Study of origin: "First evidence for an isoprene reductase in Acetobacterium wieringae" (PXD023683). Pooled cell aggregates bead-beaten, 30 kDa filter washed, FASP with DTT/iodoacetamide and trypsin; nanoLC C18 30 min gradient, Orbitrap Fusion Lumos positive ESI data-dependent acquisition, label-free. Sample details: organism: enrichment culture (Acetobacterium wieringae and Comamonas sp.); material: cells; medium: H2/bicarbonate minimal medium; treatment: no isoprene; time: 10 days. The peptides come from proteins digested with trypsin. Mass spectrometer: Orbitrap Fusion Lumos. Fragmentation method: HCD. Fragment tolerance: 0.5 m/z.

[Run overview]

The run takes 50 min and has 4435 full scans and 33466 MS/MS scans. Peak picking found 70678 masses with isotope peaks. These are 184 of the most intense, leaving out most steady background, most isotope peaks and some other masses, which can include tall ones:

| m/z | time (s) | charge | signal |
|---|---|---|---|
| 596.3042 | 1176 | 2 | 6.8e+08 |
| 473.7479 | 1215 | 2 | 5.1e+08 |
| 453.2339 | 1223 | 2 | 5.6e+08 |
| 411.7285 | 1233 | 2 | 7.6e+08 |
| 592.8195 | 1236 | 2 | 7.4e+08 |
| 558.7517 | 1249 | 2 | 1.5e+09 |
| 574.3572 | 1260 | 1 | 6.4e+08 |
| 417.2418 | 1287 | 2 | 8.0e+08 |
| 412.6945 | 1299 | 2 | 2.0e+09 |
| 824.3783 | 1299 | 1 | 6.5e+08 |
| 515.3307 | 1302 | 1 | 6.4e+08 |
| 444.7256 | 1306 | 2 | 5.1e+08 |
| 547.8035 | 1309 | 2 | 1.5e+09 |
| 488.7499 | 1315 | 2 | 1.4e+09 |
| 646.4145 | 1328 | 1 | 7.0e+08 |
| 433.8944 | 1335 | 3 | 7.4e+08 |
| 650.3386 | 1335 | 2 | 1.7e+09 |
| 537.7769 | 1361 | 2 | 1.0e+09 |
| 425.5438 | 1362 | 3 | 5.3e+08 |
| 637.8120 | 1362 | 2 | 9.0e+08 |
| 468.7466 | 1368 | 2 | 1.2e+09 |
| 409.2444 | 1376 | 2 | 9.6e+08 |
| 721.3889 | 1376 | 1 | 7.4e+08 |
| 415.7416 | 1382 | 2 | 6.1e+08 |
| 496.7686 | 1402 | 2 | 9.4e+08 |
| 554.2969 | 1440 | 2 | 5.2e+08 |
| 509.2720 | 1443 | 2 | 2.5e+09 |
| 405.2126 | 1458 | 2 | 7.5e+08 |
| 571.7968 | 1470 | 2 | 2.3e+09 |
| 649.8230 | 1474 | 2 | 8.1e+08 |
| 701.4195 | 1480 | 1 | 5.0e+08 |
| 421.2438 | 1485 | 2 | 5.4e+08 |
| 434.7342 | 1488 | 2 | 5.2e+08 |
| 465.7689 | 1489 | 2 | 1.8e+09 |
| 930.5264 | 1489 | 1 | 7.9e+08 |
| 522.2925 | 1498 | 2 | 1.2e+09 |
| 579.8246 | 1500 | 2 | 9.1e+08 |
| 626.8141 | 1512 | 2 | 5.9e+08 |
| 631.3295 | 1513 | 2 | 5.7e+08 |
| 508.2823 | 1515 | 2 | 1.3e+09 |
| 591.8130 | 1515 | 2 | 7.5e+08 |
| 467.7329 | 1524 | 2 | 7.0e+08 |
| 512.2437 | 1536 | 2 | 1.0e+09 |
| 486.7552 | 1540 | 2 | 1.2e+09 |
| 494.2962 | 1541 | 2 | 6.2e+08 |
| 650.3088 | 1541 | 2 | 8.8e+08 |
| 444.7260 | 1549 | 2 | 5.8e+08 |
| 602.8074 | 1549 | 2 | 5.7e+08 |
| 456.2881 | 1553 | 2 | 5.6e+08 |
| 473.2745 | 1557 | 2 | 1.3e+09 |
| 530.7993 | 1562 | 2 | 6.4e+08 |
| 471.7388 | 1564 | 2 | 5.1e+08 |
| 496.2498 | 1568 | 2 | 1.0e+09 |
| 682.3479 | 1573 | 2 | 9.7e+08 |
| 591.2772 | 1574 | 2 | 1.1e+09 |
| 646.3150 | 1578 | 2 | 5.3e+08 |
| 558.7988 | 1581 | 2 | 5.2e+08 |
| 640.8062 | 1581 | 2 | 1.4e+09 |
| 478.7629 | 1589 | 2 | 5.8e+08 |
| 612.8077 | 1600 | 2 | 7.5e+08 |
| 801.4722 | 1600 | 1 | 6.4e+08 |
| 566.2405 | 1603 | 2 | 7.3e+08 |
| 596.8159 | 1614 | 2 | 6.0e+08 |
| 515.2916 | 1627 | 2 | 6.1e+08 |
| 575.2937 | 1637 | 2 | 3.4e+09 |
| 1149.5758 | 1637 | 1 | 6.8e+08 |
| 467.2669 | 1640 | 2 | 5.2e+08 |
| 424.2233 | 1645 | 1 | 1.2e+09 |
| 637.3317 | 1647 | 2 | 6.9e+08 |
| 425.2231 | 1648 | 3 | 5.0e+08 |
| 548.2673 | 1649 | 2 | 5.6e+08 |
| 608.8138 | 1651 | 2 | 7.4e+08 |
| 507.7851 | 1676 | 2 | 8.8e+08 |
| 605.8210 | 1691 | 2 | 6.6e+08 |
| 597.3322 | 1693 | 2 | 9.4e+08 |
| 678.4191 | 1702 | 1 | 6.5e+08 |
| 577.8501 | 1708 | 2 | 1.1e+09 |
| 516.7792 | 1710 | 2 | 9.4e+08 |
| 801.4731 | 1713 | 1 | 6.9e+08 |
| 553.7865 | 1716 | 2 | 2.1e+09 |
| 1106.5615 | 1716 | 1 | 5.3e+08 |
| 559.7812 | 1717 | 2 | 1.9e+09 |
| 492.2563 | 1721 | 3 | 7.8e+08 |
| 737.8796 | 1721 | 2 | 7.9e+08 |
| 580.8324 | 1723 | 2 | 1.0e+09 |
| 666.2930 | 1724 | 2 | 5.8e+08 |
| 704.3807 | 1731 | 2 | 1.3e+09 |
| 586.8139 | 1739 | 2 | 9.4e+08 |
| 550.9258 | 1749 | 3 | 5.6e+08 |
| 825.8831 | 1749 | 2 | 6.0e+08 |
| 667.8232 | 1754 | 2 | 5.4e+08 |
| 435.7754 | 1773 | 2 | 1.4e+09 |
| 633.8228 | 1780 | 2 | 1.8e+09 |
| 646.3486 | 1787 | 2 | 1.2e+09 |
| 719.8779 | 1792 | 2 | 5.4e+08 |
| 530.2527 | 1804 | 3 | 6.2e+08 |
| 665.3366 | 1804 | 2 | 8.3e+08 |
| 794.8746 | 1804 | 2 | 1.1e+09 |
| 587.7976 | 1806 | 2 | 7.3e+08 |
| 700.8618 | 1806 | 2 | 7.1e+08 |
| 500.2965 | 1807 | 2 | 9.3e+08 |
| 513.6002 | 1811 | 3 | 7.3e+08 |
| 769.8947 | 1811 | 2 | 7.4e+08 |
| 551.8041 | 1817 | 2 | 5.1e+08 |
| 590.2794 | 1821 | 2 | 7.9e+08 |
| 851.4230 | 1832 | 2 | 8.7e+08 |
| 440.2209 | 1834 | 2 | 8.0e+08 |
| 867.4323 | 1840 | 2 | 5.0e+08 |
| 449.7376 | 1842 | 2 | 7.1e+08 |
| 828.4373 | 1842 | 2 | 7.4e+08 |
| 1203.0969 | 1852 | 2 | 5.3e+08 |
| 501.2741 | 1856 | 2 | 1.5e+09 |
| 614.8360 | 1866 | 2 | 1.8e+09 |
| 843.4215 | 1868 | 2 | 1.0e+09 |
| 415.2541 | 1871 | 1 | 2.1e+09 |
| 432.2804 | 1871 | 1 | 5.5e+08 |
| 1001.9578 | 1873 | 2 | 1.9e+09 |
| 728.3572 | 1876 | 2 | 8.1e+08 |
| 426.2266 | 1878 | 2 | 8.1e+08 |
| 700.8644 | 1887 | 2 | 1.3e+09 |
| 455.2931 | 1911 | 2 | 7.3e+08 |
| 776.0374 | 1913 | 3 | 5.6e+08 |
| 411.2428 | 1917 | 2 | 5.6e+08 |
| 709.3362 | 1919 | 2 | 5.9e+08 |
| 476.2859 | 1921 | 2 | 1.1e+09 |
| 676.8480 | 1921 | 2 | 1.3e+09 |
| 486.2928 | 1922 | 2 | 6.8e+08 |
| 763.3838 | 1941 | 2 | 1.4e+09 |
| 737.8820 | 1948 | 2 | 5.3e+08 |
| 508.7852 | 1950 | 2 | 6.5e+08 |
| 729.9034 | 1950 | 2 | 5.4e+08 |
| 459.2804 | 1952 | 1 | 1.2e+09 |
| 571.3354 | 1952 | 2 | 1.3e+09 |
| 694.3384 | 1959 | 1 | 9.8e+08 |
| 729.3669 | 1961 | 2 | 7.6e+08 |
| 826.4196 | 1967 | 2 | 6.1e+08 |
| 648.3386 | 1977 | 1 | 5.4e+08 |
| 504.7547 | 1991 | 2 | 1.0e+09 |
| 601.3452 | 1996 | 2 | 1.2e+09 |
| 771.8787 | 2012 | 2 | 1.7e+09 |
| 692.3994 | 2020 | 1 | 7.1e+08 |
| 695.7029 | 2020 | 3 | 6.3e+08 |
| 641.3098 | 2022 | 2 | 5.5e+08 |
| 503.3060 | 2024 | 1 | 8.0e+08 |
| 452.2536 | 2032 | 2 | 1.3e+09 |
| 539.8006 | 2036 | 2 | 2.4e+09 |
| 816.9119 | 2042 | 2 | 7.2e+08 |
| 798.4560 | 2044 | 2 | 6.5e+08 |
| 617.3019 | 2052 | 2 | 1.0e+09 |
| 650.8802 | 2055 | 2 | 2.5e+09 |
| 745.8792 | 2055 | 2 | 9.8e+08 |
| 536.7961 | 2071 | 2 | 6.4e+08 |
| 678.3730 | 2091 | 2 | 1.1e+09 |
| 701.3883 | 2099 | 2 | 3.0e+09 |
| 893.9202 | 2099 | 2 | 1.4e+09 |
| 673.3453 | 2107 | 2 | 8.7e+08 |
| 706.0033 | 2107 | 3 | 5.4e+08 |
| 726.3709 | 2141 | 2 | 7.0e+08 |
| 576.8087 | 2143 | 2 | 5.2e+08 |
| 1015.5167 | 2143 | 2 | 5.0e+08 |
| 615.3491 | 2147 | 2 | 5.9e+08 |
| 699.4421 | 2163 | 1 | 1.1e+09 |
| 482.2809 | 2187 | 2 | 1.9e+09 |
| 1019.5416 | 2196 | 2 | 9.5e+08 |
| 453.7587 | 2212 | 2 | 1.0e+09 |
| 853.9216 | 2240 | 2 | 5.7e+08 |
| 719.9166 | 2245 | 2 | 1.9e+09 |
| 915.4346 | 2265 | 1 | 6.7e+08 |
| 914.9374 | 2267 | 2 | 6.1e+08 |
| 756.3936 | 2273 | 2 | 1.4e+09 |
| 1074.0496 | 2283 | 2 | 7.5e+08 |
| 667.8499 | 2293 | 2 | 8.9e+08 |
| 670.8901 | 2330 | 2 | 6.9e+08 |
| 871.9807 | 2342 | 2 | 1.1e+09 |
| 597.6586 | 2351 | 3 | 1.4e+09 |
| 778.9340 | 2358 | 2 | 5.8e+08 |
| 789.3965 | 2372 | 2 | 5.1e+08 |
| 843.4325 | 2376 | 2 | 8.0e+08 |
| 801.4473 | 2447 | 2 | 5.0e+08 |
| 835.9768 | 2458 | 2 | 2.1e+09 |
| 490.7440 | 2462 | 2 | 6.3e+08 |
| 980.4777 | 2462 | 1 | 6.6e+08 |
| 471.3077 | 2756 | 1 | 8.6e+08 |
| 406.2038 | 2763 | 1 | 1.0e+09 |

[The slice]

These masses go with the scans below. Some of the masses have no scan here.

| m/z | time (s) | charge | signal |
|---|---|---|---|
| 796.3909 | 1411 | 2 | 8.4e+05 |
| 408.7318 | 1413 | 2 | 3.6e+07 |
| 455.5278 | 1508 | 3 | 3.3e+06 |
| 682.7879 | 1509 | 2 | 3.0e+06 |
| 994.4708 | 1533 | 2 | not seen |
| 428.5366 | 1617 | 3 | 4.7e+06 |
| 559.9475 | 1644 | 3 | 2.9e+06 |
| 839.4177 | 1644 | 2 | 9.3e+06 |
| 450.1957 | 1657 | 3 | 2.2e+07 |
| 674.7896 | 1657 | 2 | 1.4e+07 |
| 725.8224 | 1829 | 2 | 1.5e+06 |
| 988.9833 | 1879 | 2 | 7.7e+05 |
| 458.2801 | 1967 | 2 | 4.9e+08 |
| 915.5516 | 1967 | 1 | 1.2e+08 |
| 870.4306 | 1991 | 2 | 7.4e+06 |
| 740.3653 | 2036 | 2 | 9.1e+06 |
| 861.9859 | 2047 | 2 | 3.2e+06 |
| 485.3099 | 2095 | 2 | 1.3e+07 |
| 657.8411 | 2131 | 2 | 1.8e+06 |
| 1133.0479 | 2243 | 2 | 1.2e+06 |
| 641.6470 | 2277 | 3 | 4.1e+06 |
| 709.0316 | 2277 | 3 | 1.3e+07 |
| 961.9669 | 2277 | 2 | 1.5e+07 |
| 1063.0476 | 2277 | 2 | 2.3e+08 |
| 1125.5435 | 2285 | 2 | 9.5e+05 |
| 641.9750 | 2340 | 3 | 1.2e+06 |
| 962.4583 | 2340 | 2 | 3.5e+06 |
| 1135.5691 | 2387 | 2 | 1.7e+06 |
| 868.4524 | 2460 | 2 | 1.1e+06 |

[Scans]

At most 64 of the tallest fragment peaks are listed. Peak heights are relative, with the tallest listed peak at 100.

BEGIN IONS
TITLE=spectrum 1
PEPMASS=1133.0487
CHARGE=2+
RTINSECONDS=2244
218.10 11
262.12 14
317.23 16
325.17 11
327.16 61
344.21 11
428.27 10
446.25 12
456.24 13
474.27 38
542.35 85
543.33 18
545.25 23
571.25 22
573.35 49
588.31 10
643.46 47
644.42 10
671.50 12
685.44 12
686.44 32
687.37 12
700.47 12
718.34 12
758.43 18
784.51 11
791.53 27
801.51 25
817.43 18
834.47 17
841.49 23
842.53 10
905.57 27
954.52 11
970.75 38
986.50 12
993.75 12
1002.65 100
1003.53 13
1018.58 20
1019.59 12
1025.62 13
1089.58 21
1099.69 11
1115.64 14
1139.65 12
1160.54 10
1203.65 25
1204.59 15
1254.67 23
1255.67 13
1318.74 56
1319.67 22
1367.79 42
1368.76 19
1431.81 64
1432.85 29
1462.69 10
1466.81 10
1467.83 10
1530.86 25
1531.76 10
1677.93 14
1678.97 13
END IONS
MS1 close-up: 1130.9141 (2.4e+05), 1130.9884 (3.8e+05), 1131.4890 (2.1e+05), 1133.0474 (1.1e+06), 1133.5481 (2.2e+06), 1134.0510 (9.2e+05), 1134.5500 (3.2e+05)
Possible sequences:
  FNPGGDFVIDNAIM(ox)DTPQVAK	99%
Peak identities: 1002.65 y19^2+, 542.35 y5, 1431.81 y13, 1318.74 y12, 643.46 y6, 1432.85 y13 isotope, 905.57 y8, 1530.86 y14, 1203.65 y11, 571.25 b6-NH3, 1319.67 y12 isotope, 1089.58 y10, 1018.58 y9, 817.43 b8-NH3, 543.33 y5 isotope, 758.43 y7, 834.47 b8, 317.23 y3, 1204.59 y11 isotope, 1677.93 y15, 262.12 b2, 456.24 b5-NH3, 1678.97 y15 isotope, 1019.59 y9 isotope, 718.34 b7-NH3, 218.10 y2, 644.42 y6 isotope, 1531.76 y14 isotope, 588.31 b6, 428.27 y4-NH3

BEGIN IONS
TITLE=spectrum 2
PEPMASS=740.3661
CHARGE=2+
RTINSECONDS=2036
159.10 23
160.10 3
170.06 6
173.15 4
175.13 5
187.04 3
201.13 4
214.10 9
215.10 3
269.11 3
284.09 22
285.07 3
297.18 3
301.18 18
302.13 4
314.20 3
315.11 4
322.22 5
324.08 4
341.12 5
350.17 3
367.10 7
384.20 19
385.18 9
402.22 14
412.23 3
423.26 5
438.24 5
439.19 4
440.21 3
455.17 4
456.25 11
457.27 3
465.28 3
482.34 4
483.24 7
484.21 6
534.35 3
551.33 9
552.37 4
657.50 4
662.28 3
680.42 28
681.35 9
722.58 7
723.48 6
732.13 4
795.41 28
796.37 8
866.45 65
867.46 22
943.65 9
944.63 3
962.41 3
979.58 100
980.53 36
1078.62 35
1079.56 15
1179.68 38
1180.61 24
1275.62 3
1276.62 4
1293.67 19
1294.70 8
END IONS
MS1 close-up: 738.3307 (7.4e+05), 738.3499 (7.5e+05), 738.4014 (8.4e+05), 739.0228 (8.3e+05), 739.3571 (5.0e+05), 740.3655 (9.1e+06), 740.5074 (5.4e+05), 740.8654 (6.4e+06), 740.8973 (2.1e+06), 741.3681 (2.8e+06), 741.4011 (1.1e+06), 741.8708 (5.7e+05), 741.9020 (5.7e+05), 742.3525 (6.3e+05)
Possible sequences:
  WNTVLADEQTFR	99%
Peak identities: 979.58 y8, 866.45 y7, 1179.68 y10, 980.53 y8 isotope, 1078.62 y9, 680.42 y5, 795.41 y6, 1180.61 y10 isotope, 284.09 b2-NH3, 867.46 y7 isotope, 1293.67 y11, 384.20 b3-H2O, 301.18 b2, 1079.56 y9 isotope, 402.22 b3, 551.33 y4, 681.35 y5 isotope, 1294.70 y11 isotope, 796.37 y6 isotope, 483.24 b4-H2O, 175.13 y1, 423.26 y3, 322.22 y2, 552.37 y4 isotope, 657.50 a6, 1276.62 y11-NH3, 662.28 y5-H2O, 962.41 y8-NH3, 1275.62 y11-H2O, 534.35 y4-NH3

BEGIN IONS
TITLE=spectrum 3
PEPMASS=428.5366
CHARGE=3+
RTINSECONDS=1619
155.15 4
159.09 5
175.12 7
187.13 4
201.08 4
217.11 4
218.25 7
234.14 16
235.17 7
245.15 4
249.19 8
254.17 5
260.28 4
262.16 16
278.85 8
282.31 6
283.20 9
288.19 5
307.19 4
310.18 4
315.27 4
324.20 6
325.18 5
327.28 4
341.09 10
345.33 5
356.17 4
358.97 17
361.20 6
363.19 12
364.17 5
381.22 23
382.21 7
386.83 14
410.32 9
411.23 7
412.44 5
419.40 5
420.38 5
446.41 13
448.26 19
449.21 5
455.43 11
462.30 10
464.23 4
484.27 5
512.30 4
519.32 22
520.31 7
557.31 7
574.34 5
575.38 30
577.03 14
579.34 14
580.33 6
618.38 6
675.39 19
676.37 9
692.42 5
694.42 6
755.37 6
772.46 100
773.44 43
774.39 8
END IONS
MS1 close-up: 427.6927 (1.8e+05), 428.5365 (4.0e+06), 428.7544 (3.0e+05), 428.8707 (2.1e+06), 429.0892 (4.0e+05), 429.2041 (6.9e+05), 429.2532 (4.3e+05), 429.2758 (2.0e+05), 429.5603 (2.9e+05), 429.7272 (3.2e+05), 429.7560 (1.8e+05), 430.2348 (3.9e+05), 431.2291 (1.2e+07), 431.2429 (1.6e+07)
Possible sequences:
  MGWHPGVAGESR	99%
Peak identities: 772.46 y8, 773.44 y8 isotope, 519.32 y5, 675.39 y7, 448.26 y4, 262.16 y2, 386.83 y8^2+, 577.03 y11^2+, 446.41 y9-H2O^2+, 455.43 y9^2+, 676.37 y7 isotope, 520.31 y5 isotope, 175.12 y1, 618.38 y6, 159.09 W immonium, 449.21 y4 isotope, 245.15 y2-NH3

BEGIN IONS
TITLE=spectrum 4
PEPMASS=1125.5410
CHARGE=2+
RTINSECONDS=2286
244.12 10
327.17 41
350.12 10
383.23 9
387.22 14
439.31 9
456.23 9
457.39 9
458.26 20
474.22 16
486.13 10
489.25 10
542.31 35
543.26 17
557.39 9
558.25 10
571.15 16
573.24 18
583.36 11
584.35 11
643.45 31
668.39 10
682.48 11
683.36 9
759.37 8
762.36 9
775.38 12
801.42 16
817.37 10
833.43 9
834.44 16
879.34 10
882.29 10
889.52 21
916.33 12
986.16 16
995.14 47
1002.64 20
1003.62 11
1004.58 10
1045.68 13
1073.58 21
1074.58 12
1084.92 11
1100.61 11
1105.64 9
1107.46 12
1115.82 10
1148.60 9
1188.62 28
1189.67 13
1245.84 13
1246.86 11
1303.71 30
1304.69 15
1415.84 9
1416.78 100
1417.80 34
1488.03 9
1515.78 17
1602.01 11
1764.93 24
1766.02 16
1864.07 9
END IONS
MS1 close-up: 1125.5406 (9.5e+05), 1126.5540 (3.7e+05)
Compared with scan 1, this peptide measures about 15.02 Da lighter. Recurring here: that scan's b8, y5 and y6. Moved by the same mass, divided by the ion's charge: scan 1's y11 to 1188.62, y12 to 1303.71, y13 to 1416.78, y14 to 1515.78, y19^2+ to 995.14.
Possible sequences:
  FNPGGDFVIDN(deam)AIMDTPQVAK	98%
Peak identities: 1416.78 y13, 995.14 y19^2+, 542.31 y5, 1417.80 y13 isotope, 643.45 y6, 1303.71 y12, 1188.62 y11, 889.52 y8, 1073.58 y10, 1002.64 y9, 1515.78 y14, 834.44 b8, 986.16 y19-H2O^2+, 1304.69 y12 isotope, 1189.67 y11 isotope, 1074.58 y10 isotope, 1003.62 y9 isotope, 817.37 b8-NH3, 244.12 b2-H2O, 456.23 b5-NH3

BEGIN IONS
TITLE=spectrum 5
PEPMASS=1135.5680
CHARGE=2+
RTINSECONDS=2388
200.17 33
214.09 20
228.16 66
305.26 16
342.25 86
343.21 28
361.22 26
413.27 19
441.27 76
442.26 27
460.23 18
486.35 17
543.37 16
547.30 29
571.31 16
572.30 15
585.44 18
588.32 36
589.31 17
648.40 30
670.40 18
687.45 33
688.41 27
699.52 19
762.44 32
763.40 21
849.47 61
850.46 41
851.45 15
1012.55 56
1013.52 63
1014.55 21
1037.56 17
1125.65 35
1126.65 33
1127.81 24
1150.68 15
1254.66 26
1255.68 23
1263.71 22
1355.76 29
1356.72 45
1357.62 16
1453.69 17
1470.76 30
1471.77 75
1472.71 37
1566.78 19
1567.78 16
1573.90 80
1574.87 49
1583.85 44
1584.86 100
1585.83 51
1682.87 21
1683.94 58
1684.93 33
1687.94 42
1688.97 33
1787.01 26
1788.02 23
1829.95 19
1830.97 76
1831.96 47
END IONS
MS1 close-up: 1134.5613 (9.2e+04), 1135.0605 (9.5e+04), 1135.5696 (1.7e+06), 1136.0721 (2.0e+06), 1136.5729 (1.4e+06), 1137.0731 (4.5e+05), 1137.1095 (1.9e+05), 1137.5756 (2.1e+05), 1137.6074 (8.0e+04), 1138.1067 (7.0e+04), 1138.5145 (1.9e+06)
Possible sequences:
  NINVFVLDTEIYSNTGGQASK	99%
Peak identities: 342.25 b3, 441.27 b4, 228.16 b2, 849.47 y9, 1012.55 y10, 1583.85 y15, 850.46 y9 isotope, 588.32 b5, 1125.65 y11, 687.45 b6, 200.17 a2, 762.44 y8, 1470.76 y14, 648.40 y7, 1355.76 y13, 547.30 y6, 442.26 b4 isotope, 1254.66 y12, 1255.68 y12 isotope, 1682.87 y16, 413.27 a4, 1829.95 y17, 1566.78 y15-NH3, 670.40 b6-NH3, 589.31 b5 isotope, 1453.69 y14-NH3, 571.31 b5-NH3, 1567.78 y15-NH3 isotope, 305.26 y3

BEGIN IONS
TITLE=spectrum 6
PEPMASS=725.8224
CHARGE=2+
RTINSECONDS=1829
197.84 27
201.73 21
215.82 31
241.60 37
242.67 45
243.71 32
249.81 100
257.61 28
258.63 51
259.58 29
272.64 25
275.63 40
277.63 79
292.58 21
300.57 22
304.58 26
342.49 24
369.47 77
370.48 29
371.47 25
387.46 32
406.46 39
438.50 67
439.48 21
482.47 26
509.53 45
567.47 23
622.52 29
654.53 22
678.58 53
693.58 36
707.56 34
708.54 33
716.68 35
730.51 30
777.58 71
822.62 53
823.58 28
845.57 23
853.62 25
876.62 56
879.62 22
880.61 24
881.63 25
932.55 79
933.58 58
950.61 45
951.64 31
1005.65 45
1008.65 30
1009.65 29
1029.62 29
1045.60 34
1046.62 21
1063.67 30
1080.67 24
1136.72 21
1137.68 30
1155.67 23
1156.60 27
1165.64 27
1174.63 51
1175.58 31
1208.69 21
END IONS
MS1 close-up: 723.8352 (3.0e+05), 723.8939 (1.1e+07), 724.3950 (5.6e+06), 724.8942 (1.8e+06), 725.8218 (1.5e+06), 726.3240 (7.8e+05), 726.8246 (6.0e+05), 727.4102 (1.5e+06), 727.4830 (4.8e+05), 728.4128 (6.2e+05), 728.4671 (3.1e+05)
Possible sequences:
  FEELSDYEYQK	99%
Peak identities: 932.55 y7, 438.50 y3, 933.58 y7 isotope, 1174.63 y9, 406.46 b3, 716.68 parent-H2O^2+, 1045.60 y8, 1175.58 y9 isotope, 730.51 y5, 1156.60 y9-H2O, 845.57 y6, 567.47 y4, 439.48 y3 isotope, 1046.62 y8 isotope

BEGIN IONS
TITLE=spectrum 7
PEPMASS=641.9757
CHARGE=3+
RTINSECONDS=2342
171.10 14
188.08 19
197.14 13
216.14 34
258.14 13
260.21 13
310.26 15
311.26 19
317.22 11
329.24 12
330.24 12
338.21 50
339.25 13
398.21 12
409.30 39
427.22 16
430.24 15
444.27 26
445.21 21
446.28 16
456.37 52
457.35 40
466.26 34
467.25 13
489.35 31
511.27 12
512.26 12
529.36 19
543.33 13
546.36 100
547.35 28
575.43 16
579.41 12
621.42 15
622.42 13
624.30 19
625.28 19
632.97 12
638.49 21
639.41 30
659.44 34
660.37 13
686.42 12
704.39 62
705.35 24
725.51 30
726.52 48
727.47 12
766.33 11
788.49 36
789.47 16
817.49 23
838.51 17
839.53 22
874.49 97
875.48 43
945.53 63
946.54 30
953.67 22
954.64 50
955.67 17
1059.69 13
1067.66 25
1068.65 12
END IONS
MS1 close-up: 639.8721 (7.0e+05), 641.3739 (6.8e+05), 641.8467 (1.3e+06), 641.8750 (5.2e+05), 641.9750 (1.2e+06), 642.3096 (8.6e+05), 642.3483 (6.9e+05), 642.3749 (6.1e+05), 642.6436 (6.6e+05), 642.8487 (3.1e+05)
Possible sequences:
  ADAYDMVVN(deam)GVELGGGSIR	85%
  something else	15%
Peak identities: 546.36 y6, 788.49 y8, 659.44 y7, 489.35 y5, 547.35 y6 isotope, 444.27 y9^2+, 529.36 y6-NH3, 789.47 y8 isotope, 1059.69 y11, 660.37 y7 isotope, 258.14 b3, 330.24 y7^2+, 766.33 b7

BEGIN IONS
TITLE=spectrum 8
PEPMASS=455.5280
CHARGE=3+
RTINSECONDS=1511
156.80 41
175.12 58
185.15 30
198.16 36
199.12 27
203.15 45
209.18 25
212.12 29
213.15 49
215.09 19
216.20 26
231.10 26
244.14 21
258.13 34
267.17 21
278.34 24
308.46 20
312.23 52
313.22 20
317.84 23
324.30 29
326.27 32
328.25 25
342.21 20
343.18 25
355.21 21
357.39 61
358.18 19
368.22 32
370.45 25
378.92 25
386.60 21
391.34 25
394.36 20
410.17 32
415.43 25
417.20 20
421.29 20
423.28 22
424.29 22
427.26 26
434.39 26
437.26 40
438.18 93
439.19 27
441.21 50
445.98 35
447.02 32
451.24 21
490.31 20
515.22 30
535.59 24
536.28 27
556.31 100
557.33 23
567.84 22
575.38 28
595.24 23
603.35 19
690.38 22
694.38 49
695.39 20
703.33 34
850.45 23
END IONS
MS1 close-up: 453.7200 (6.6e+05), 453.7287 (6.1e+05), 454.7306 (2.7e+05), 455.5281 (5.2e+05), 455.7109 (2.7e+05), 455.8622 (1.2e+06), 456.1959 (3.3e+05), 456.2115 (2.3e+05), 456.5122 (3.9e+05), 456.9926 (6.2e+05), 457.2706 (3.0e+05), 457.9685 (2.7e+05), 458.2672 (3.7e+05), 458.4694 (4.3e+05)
Possible sequences:
  TEHM(ox)FFDEHR	99%
Peak identities: 556.31 y4, 175.12 y1, 312.23 y2, 441.21 y3, 213.15 b2-H2O, 203.15 a2, 156.80 y2^2+, 703.33 y5, 258.13 b4^2+, 368.22 b3, 515.22 b4, 231.10 b2, 557.33 y4 isotope, 850.45 y6, 567.84 y8^2+

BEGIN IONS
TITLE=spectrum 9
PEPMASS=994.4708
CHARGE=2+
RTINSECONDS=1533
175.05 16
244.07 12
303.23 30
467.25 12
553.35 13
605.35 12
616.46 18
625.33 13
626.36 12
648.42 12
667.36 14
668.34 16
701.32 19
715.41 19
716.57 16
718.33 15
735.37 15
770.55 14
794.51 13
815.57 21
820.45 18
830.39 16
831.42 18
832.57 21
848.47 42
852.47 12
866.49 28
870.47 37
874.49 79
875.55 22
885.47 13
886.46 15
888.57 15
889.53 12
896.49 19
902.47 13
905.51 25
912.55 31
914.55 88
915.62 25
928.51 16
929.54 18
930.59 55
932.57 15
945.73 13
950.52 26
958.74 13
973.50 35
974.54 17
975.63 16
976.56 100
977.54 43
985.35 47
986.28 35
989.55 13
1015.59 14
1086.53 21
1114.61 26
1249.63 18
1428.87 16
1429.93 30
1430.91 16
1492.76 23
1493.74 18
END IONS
Possible sequences:
  TKEHNEYIVPEETDQR	99%
Peak identities: 874.49 y7, 985.35 parent-H2O^2+, 973.50 y8, 303.23 y2, 1114.61 b9, 1492.76 y12, 875.55 y7 isotope, 1086.53 y9, 815.57 y13^2+, 1249.63 y10, 1493.74 y12 isotope, 974.54 y8 isotope, 175.05 y1, 735.37 b12^2+, 1015.59 b8, 902.47 b7, 625.33 y10^2+, 885.47 b7-NH3, 648.42 y5

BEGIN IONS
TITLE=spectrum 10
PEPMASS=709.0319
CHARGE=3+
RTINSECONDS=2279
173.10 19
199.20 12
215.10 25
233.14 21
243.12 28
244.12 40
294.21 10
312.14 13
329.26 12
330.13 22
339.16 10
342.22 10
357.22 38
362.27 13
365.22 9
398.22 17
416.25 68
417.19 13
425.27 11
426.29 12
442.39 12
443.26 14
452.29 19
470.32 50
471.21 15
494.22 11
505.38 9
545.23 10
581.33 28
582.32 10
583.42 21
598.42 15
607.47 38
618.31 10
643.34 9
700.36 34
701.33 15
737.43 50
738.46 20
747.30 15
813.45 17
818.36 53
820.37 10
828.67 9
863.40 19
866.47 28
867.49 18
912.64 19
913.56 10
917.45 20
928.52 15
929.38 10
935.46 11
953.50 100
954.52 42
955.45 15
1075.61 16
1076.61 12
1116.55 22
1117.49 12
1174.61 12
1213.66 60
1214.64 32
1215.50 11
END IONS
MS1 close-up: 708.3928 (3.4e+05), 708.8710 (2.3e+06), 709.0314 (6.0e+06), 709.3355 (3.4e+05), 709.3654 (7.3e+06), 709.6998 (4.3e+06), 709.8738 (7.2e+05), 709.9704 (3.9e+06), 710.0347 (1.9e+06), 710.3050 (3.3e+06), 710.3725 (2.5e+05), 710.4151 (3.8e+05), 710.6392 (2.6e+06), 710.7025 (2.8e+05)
Possible sequences:
  TAALLIGTGNPYSEGVSEAFK	99%
Peak identities: 953.50 y9, 1213.66 y11, 737.43 y7, 470.32 b5, 954.52 y9 isotope, 244.12 b3, 357.22 b4, 607.47 y11^2+, 1214.64 y11 isotope, 581.33 y5, 866.47 y8, 1116.55 y10, 583.42 b6, 738.46 y7 isotope, 452.29 b5-H2O, 173.10 b2, 912.64 b10, 867.49 y8 isotope, 471.21 b5 isotope, 1117.49 y10 isotope, 329.26 a4, 935.46 y9-H2O, 494.22 y4, 294.21 y2, 339.16 b4-H2O, 913.56 b10 isotope, 582.32 y5 isotope, 828.67 y16^2+, 505.38 b11^2+, 365.22 y3

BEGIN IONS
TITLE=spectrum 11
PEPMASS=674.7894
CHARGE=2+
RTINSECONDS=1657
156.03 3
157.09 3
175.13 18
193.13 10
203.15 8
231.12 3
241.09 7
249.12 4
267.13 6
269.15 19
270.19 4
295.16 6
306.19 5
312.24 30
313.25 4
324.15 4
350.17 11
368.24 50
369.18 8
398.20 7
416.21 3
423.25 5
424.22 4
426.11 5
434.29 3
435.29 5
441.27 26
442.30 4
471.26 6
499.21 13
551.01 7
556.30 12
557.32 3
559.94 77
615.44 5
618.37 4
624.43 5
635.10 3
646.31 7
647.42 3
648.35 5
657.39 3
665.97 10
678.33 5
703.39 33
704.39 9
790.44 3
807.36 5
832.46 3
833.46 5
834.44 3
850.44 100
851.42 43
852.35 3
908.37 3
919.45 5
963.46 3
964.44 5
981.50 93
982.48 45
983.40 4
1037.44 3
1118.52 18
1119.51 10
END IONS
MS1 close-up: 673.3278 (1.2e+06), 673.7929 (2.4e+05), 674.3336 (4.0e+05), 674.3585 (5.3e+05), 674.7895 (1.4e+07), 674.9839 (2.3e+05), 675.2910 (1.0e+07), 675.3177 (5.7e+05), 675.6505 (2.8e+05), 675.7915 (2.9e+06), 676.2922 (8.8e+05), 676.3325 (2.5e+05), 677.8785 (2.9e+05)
Relative to scan 8, the neutral mass is about 16.00 Da lighter. The peaks in common include scan 8's b2, b3, y1, y2, y3, y4, y5 and y6. Shifted by that mass, divided by the ion's charge: that scan's b4 to 499.21, y8^2+ to 559.94.
Possible sequences:
  TEHMFFDEHR	99%
Peak identities: 850.44 y6, 981.50 y7, 559.94 y8^2+, 368.24 b3, 982.48 y7 isotope, 851.42 y6 isotope, 703.39 y5, 312.24 y2, 441.27 y3, 175.13 y1, 1118.52 y8, 499.21 b4, 556.30 y4, 350.17 b3-H2O, 665.97 parent-H2O^2+, 1119.51 y8 isotope, 704.39 y5 isotope, 203.15 a2, 369.18 b3 isotope, 646.31 b5, 295.16 y2-NH3, 471.26 a4, 833.46 y6-NH3, 624.43 y9^2+, 423.25 y3-H2O, 964.44 y7-NH3, 442.30 y3 isotope, 963.46 y7-H2O, 157.09 y1-H2O, 908.37 b7, 832.46 y6-H2O, 647.42 b5 isotope, 231.12 b2, 557.32 y4 isotope, 1037.44 b8, 834.44 y6-NH3 isotope

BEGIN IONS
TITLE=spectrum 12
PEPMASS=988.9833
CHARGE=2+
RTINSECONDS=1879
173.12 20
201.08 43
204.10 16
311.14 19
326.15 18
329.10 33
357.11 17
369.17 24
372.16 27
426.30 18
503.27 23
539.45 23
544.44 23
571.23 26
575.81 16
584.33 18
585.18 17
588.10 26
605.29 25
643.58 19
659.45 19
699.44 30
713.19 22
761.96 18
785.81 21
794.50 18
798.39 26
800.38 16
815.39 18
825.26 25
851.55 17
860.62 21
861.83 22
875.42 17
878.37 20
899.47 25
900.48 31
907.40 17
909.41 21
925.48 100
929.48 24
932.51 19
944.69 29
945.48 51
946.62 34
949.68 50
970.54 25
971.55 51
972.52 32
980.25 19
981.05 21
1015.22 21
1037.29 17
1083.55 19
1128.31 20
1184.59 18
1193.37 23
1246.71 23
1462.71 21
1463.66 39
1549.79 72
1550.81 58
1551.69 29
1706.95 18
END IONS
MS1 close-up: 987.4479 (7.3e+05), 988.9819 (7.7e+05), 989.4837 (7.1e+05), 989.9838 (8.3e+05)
Possible sequences:
  TVAGVSSEYLATVDHQDGK	99%
Peak identities: 1549.79 y14, 1550.81 y14 isotope, 201.08 b2, 329.10 b4, 699.44 y6, 798.39 y7, 899.47 y8, 970.54 y9, 1246.71 y11, 1462.71 y13, 173.12 a2, 311.14 b4-H2O, 1083.55 y10, 980.25 parent-H2O^2+, 584.33 y5 or b7-H2O, 204.10 y2

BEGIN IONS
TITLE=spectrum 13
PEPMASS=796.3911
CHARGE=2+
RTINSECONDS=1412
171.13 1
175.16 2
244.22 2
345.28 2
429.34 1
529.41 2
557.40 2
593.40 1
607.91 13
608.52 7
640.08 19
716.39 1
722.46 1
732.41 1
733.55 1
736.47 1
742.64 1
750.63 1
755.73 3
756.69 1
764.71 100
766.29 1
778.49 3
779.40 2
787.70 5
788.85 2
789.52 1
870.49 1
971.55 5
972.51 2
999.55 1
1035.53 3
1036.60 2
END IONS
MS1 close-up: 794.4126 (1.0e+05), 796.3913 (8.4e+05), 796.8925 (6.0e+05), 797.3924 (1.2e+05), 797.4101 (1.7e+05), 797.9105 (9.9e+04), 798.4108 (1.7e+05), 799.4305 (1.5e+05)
Possible sequences:
  VVDSRPSEEGTM(ox)IR	90%
Peak identities: 640.08 y11^2+, 971.55 a9, 787.70 parent-H2O^2+, 1035.53 y9, 557.40 b5, 175.16 y1, 1036.60 y9 isotope, 999.55 b9, 593.40 y5, 722.46 y6, 870.49 b8

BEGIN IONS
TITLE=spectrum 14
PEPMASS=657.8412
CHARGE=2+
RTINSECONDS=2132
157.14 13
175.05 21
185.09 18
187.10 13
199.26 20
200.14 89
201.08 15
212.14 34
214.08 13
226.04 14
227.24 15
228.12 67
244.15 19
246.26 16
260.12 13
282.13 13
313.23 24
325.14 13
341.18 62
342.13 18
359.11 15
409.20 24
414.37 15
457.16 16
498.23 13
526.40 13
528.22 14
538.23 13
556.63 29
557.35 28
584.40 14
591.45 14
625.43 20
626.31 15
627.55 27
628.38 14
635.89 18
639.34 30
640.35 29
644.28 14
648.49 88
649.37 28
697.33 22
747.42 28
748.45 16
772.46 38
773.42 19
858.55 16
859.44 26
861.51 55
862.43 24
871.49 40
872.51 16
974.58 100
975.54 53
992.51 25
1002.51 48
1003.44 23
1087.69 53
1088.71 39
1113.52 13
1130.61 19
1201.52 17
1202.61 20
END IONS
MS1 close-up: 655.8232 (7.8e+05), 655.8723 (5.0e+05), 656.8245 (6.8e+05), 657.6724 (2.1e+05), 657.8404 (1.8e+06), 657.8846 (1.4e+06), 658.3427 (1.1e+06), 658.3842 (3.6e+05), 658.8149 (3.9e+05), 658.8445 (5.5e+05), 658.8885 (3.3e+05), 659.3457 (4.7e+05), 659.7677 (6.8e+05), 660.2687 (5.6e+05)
Possible sequences:
  IAQMVFSEYVK	99%
Peak identities: 648.49 parent-H2O^2+, 228.12 y2-H2O, 1002.51 y8, 871.49 y7, 772.46 y6, 313.23 b3, 409.20 y3, 1003.44 y8 isotope, 625.43 y5, 1130.61 y9, 773.42 y6 isotope, 185.09 b2, 1201.52 y10, 872.51 y7 isotope, 246.26 y2, 157.14 a2, 1113.52 y9-NH3, 526.40 b5-NH3, 538.23 y4

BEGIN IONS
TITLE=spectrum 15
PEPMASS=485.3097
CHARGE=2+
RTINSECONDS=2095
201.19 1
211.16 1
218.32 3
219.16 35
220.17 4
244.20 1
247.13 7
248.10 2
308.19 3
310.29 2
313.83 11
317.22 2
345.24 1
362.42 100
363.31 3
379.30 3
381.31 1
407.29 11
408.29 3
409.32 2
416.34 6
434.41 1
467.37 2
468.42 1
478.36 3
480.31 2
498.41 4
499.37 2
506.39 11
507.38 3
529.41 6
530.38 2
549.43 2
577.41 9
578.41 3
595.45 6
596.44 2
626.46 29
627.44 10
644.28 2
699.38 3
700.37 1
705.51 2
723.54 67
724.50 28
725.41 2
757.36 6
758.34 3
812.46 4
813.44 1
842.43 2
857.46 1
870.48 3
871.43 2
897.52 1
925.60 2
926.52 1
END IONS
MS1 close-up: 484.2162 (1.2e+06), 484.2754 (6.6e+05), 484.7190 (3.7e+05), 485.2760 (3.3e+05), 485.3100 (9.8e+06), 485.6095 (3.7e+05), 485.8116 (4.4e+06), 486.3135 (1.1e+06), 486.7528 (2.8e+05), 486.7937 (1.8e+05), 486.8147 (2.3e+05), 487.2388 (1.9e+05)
Possible sequences:
  FVPPLVVAK	99%
Peak identities: 362.42 y7^2+, 723.54 y7, 219.16 a2, 626.46 y6, 724.50 y7 isotope, 313.83 y6^2+, 627.44 y6 isotope, 247.13 b2, 529.41 y5, 416.34 y4, 218.32 y2, 705.51 y7-H2O, 317.22 y3, 530.38 y5 isotope

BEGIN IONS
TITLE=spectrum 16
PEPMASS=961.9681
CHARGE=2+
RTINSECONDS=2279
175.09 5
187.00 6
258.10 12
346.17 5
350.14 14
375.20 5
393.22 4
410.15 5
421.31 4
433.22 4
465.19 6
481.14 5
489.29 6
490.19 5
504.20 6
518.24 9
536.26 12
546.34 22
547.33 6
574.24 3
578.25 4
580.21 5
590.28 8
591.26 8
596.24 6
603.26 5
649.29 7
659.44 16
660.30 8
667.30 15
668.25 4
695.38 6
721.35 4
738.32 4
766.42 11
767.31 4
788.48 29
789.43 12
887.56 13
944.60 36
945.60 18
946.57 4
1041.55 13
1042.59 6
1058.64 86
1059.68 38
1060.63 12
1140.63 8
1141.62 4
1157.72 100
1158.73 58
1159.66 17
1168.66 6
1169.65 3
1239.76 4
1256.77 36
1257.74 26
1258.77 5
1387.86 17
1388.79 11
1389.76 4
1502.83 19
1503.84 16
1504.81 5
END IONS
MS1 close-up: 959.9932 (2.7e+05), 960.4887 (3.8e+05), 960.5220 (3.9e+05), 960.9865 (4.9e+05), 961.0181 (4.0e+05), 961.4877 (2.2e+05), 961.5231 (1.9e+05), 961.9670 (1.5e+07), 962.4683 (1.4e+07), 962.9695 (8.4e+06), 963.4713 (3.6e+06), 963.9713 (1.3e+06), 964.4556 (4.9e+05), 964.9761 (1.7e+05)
Compared with scan 7, this peptide measures about 0.98 Da lighter. Recurring here: that scan's b3, b7, y5, y6, y7 and y8.
Possible sequences:
  ADAYDMVVNGVELGGGSIR	99%
Peak identities: 1157.72 y12, 1058.64 y11, 1158.73 y12 isotope, 1059.68 y11 isotope, 944.60 y10, 1256.77 y13, 788.48 y8, 1257.74 y13 isotope, 546.34 y6, 1502.83 y15, 945.60 y10 isotope, 1387.86 y14, 1503.84 y15 isotope, 659.44 y7, 667.30 b6, 887.56 y9, 1041.55 y11-NH3, 789.43 y8 isotope, 258.10 b3, 536.26 b5, 766.42 b7, 1388.79 y14 isotope, 518.24 b5-H2O, 1140.63 y12-NH3, 660.30 y7 isotope, 649.29 b6-H2O, 187.00 b2, 1042.59 y11-NH3 isotope, 547.33 y6 isotope, 489.29 y5, 375.20 y3, 175.09 y1, 1141.62 y12-NH3 isotope, 767.31 b7 isotope, 1239.76 y13-NH3, 393.22 a4, 668.25 b6 isotope, 421.31 b4, 738.32 a7

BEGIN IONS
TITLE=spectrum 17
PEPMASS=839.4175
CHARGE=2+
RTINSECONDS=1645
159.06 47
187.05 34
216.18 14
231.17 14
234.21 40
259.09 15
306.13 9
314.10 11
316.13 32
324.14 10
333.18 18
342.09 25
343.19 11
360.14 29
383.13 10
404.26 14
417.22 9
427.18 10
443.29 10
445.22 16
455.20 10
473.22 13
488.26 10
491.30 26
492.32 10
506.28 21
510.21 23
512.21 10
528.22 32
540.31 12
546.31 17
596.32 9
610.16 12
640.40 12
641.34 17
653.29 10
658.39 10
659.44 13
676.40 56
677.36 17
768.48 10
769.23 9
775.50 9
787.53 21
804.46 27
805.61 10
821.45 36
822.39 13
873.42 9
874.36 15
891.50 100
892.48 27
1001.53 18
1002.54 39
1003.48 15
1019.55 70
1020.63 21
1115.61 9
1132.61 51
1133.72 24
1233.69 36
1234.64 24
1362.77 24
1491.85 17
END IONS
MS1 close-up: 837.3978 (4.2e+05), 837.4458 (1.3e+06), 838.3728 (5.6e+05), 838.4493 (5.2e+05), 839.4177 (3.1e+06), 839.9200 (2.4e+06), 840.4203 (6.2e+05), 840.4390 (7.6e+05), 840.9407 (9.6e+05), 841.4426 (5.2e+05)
Possible sequences:
  SVEETLQSQGQSAVSK	99%
Peak identities: 891.50 y9, 1019.55 y10, 676.40 y7, 1132.61 y11, 159.06 a2, 234.21 y2, 1002.54 b9, 1233.69 y12, 187.05 b2, 528.22 b5-H2O, 316.13 b3, 892.48 y9 isotope, 804.46 y8, 491.30 y5, 1133.72 y11 isotope, 1234.64 y12 isotope, 1362.77 y13, 510.21 y10^2+, 1020.63 y10 isotope, 333.18 y3, 1001.53 y10-H2O, 641.34 b6-H2O, 677.36 y7 isotope, 1491.85 y14, 546.31 b5, 445.22 b4, 1003.48 b9 isotope, 874.36 b8, 216.18 y2-H2O, 404.26 y4, 473.22 y5-H2O, 659.44 b6, 658.39 y7-H2O, 492.32 y5 isotope, 427.18 b4-H2O, 805.61 y8 isotope, 417.22 a4, 1115.61 y11-NH3

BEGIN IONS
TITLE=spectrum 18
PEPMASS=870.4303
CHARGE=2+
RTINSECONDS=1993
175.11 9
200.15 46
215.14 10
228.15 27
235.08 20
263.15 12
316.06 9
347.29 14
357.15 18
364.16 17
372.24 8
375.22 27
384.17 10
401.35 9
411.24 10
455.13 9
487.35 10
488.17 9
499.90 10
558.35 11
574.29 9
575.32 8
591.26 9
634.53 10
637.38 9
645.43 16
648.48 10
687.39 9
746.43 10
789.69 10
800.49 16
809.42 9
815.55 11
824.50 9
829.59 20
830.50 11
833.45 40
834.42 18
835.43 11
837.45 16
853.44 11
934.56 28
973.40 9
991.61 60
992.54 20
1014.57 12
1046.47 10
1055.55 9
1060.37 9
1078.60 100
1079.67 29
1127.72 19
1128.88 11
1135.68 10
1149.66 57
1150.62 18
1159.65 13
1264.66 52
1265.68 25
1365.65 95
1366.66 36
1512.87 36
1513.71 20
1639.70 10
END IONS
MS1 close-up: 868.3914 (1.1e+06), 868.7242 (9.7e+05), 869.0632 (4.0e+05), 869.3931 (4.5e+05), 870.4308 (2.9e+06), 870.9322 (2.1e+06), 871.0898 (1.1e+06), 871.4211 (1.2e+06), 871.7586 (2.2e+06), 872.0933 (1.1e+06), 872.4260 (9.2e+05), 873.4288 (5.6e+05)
Possible sequences:
  NLFTDASGTSTANLTAR	99%
Peak identities: 1078.60 y11, 1365.65 y14, 991.61 y10, 1149.66 y12, 1264.66 y13, 200.15 a2, 833.45 y8, 1512.87 y15, 1366.66 y14 isotope, 1079.67 y11 isotope, 934.56 y9, 375.22 b3, 228.15 b2, 1265.68 y13 isotope, 992.54 y10 isotope, 1513.71 y15 isotope, 357.15 b3-H2O, 834.42 y8 isotope, 1150.62 y12 isotope, 645.43 y6, 347.29 y3 or a3, 746.43 y7, 591.26 b5, 175.11 y1, 574.29 b5-NH3 or y5

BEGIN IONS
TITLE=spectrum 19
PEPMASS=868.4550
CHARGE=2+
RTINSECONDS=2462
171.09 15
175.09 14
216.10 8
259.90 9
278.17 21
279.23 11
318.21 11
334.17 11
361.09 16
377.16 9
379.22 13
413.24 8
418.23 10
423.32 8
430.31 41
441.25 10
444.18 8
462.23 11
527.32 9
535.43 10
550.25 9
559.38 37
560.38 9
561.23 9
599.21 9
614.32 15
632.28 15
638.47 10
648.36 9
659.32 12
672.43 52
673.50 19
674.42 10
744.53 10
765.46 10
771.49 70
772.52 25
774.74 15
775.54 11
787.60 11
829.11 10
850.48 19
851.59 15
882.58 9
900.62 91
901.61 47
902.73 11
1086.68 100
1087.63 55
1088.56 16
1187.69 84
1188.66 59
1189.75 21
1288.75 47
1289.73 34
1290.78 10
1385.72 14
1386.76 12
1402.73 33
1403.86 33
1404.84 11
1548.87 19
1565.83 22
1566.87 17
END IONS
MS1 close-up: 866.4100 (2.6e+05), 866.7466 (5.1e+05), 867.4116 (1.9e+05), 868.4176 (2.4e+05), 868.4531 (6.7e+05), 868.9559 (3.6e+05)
Possible sequences:
  AVYNTTWEVLEGVVR	99%
Peak identities: 1086.68 y9, 900.62 y8, 1187.69 y10, 771.49 y7, 1188.66 y10 isotope, 1087.63 y9 isotope, 672.43 y6, 1288.75 y11, 901.61 y8 isotope, 430.31 y4, 559.38 y5, 1289.73 y11 isotope, 1402.73 y12, 1403.86 y12 isotope, 772.52 y7 isotope, 1565.83 y13, 673.50 y6 isotope, 1566.87 y13 isotope, 171.09 b2, 632.28 b6-H2O, 1385.72 y12-NH3, 175.09 y1, 1386.76 y12-NH3 isotope, 334.17 b3, 882.58 y8-H2O, 560.38 y5 isotope, 413.24 y4-NH3

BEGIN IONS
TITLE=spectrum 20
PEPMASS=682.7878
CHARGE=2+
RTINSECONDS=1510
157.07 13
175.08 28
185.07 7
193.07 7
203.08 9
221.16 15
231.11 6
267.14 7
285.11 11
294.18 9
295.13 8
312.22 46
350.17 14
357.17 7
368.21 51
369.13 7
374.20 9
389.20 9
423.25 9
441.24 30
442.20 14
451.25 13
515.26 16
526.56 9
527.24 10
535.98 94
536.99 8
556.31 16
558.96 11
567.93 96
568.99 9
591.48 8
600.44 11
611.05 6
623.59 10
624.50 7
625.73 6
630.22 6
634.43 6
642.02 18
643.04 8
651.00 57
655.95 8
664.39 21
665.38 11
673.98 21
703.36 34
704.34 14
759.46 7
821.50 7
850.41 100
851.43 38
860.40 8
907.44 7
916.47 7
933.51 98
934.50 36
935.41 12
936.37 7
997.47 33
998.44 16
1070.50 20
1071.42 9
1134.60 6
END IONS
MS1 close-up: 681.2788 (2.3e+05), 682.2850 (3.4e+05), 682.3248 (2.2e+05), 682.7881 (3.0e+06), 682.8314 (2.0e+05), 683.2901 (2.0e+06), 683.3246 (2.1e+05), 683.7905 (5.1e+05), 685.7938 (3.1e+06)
Same neutral mass as scan 8, in a different charge state and at about the same time. Shared peaks include that scan's b4, y1, y2, y3, y4, y5, y6 and y8^2+.
Possible sequences:
  TEHM(ox)FFDEHR	99%
Peak identities: 850.41 y6, 567.93 y8^2+, 368.21 b3, 312.22 y2, 851.43 y6 isotope, 703.36 y5, 997.47 y7, 441.24 y3, 175.08 y1, 673.98 parent-H2O^2+, 556.31 y4, 998.44 y7 isotope, 515.26 b4, 704.34 y5 isotope, 350.17 b3-H2O, 157.07 y1-H2O, 558.96 y8-H2O^2+, 527.24 b8^2+, 203.08 a2, 423.25 y3-H2O, 294.18 y2-H2O, 369.13 b3 isotope, 1134.60 y8, 231.11 b2

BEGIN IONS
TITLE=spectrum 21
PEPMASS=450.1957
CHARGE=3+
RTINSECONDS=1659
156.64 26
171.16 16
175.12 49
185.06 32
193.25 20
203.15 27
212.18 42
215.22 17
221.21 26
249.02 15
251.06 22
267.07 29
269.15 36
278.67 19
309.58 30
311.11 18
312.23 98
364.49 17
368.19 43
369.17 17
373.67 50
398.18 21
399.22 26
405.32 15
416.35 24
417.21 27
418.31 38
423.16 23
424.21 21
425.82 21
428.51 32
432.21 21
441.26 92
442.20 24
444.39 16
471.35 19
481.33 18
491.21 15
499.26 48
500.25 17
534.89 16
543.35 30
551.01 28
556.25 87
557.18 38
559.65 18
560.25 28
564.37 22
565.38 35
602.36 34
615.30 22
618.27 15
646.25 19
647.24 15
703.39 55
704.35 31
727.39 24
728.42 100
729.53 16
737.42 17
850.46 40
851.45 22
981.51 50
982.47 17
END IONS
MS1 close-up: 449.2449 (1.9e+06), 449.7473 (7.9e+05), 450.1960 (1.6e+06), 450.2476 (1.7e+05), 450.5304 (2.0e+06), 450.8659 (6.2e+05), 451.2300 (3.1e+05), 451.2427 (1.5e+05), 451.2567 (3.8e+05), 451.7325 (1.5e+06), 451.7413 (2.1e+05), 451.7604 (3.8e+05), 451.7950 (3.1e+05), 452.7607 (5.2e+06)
The same neutral mass as scan 11, in a different charge state and at about the same time. Shared peaks include scan 11's y1, y2, y3, y4, y5, y6, y7 and y8^2+.
Possible sequences:
  TEHMFFDEHR	99%
Peak identities: 312.23 y2, 441.26 y3, 556.25 y4, 703.39 y5, 373.67 y8^3+, 981.51 y7, 175.12 y1, 499.26 b4, 368.19 b3, 850.46 y6, 557.18 y4 isotope, 704.35 y5 isotope, 203.15 a2, 156.64 y2^2+, 221.21 y3^2+, 442.20 y3 isotope, 851.45 y6 isotope, 425.82 y6^2+, 646.25 b5, 481.33 b4-H2O, 559.65 y8^2+, 982.47 y7 isotope, 500.25 b4 isotope, 444.39 parent-H2O^3+, 491.21 y7^2+

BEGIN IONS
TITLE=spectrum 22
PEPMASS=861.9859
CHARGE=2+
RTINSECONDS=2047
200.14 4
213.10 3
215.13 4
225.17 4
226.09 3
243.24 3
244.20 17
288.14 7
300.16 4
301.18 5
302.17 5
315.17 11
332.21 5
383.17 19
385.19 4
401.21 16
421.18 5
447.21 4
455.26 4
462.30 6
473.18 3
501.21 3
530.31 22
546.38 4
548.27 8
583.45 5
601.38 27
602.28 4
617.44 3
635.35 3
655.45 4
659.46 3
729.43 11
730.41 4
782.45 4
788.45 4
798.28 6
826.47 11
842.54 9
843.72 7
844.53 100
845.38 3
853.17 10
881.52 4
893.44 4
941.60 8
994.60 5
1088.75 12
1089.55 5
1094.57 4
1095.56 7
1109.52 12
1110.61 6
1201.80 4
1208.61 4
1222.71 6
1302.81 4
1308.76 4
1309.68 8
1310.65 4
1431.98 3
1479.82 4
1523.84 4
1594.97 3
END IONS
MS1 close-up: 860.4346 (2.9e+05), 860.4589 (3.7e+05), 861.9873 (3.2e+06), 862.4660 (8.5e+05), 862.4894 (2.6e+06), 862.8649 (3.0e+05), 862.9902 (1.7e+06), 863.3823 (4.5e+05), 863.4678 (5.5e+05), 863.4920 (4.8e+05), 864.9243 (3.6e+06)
Possible sequences:
  KYETLFVLKPDLEK	99%
Peak identities: 601.38 y5, 1088.75 y9, 729.43 y6, 853.17 parent-H2O^2+, 842.54 y7, 941.60 y8, 994.60 b8, 1089.55 y9 isotope, 421.18 b3, 782.45 b6, 881.52 b7, 1302.81 y11, 602.28 y5 isotope, 730.41 y6 isotope, 1594.97 y13, 1431.98 y12, 635.35 b5, 617.44 b5-H2O

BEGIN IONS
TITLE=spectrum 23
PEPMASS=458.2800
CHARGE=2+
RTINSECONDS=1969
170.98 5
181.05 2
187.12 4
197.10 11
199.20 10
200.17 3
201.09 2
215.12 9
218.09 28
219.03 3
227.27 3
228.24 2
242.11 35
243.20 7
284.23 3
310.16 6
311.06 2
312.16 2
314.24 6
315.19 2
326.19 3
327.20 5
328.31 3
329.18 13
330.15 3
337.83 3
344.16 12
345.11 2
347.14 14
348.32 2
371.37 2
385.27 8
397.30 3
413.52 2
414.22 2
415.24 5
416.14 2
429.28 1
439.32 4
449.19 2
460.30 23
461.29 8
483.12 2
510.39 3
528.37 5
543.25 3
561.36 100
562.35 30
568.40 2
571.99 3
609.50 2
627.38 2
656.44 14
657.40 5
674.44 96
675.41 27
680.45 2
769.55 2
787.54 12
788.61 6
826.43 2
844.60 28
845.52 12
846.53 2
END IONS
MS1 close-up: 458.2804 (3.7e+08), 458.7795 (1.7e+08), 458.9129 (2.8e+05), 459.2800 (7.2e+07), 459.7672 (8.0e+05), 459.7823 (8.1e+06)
Possible sequences:
  AGLLTLEAK	99%
Peak identities: 561.36 y5, 674.44 y6, 242.11 b3, 562.35 y5 isotope, 218.09 y2, 844.60 y8, 675.41 y6 isotope, 460.30 y4, 347.14 y3, 656.44 y6-H2O, 329.18 y3-H2O, 787.54 y7, 845.52 y8 isotope, 385.27 y7-H2O^2+, 461.29 y4 isotope, 788.61 y7 isotope, 543.25 y5-H2O, 337.83 y6^2+, 680.45 b7-H2O

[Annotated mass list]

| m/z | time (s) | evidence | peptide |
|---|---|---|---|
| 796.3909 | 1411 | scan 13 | VVDSRPSEEGTM(ox)IR |
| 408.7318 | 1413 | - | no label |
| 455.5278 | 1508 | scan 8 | TEHM(ox)FFDEHR |
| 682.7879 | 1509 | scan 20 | TEHM(ox)FFDEHR |
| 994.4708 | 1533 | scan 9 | TKEHNEYIVPEETDQR |
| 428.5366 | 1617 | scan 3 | MGWHPGVAGESR |
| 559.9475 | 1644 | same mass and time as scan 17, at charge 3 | SVEETLQSQGQSAVSK |
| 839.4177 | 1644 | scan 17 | SVEETLQSQGQSAVSK |
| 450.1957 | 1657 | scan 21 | TEHMFFDEHR |
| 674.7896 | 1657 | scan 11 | TEHMFFDEHR |
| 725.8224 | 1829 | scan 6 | FEELSDYEYQK |
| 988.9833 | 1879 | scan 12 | TVAGVSSEYLATVDHQDGK |
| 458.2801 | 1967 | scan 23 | AGLLTLEAK |
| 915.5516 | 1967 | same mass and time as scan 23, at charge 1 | AGLLTLEAK |
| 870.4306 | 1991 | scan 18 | NLFTDASGTSTANLTAR |
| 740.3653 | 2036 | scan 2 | WNTVLADEQTFR |
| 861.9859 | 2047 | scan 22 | KYETLFVLKPDLEK |
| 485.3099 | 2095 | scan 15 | FVPPLVVAK |
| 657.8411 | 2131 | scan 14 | IAQMVFSEYVK |
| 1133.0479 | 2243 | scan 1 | FNPGGDFVIDNAIM(ox)DTPQVAK |
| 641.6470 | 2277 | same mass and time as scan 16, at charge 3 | ADAYDMVVNGVELGGGSIR |
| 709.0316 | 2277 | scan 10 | TAALLIGTGNPYSEGVSEAFK |
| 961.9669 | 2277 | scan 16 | ADAYDMVVNGVELGGGSIR |
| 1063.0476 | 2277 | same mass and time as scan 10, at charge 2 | TAALLIGTGNPYSEGVSEAFK |
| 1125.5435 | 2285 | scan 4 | FNPGGDFVIDN(deam)AIMDTPQVAK |
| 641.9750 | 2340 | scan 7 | ADAYDMVVN(deam)GVELGGGSIR |
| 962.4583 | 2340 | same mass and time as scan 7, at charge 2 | ADAYDMVVN(deam)GVELGGGSIR |
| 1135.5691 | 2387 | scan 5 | NINVFVLDTEIYSNTGGQASK |
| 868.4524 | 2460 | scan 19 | AVYNTTWEVLEGVVR |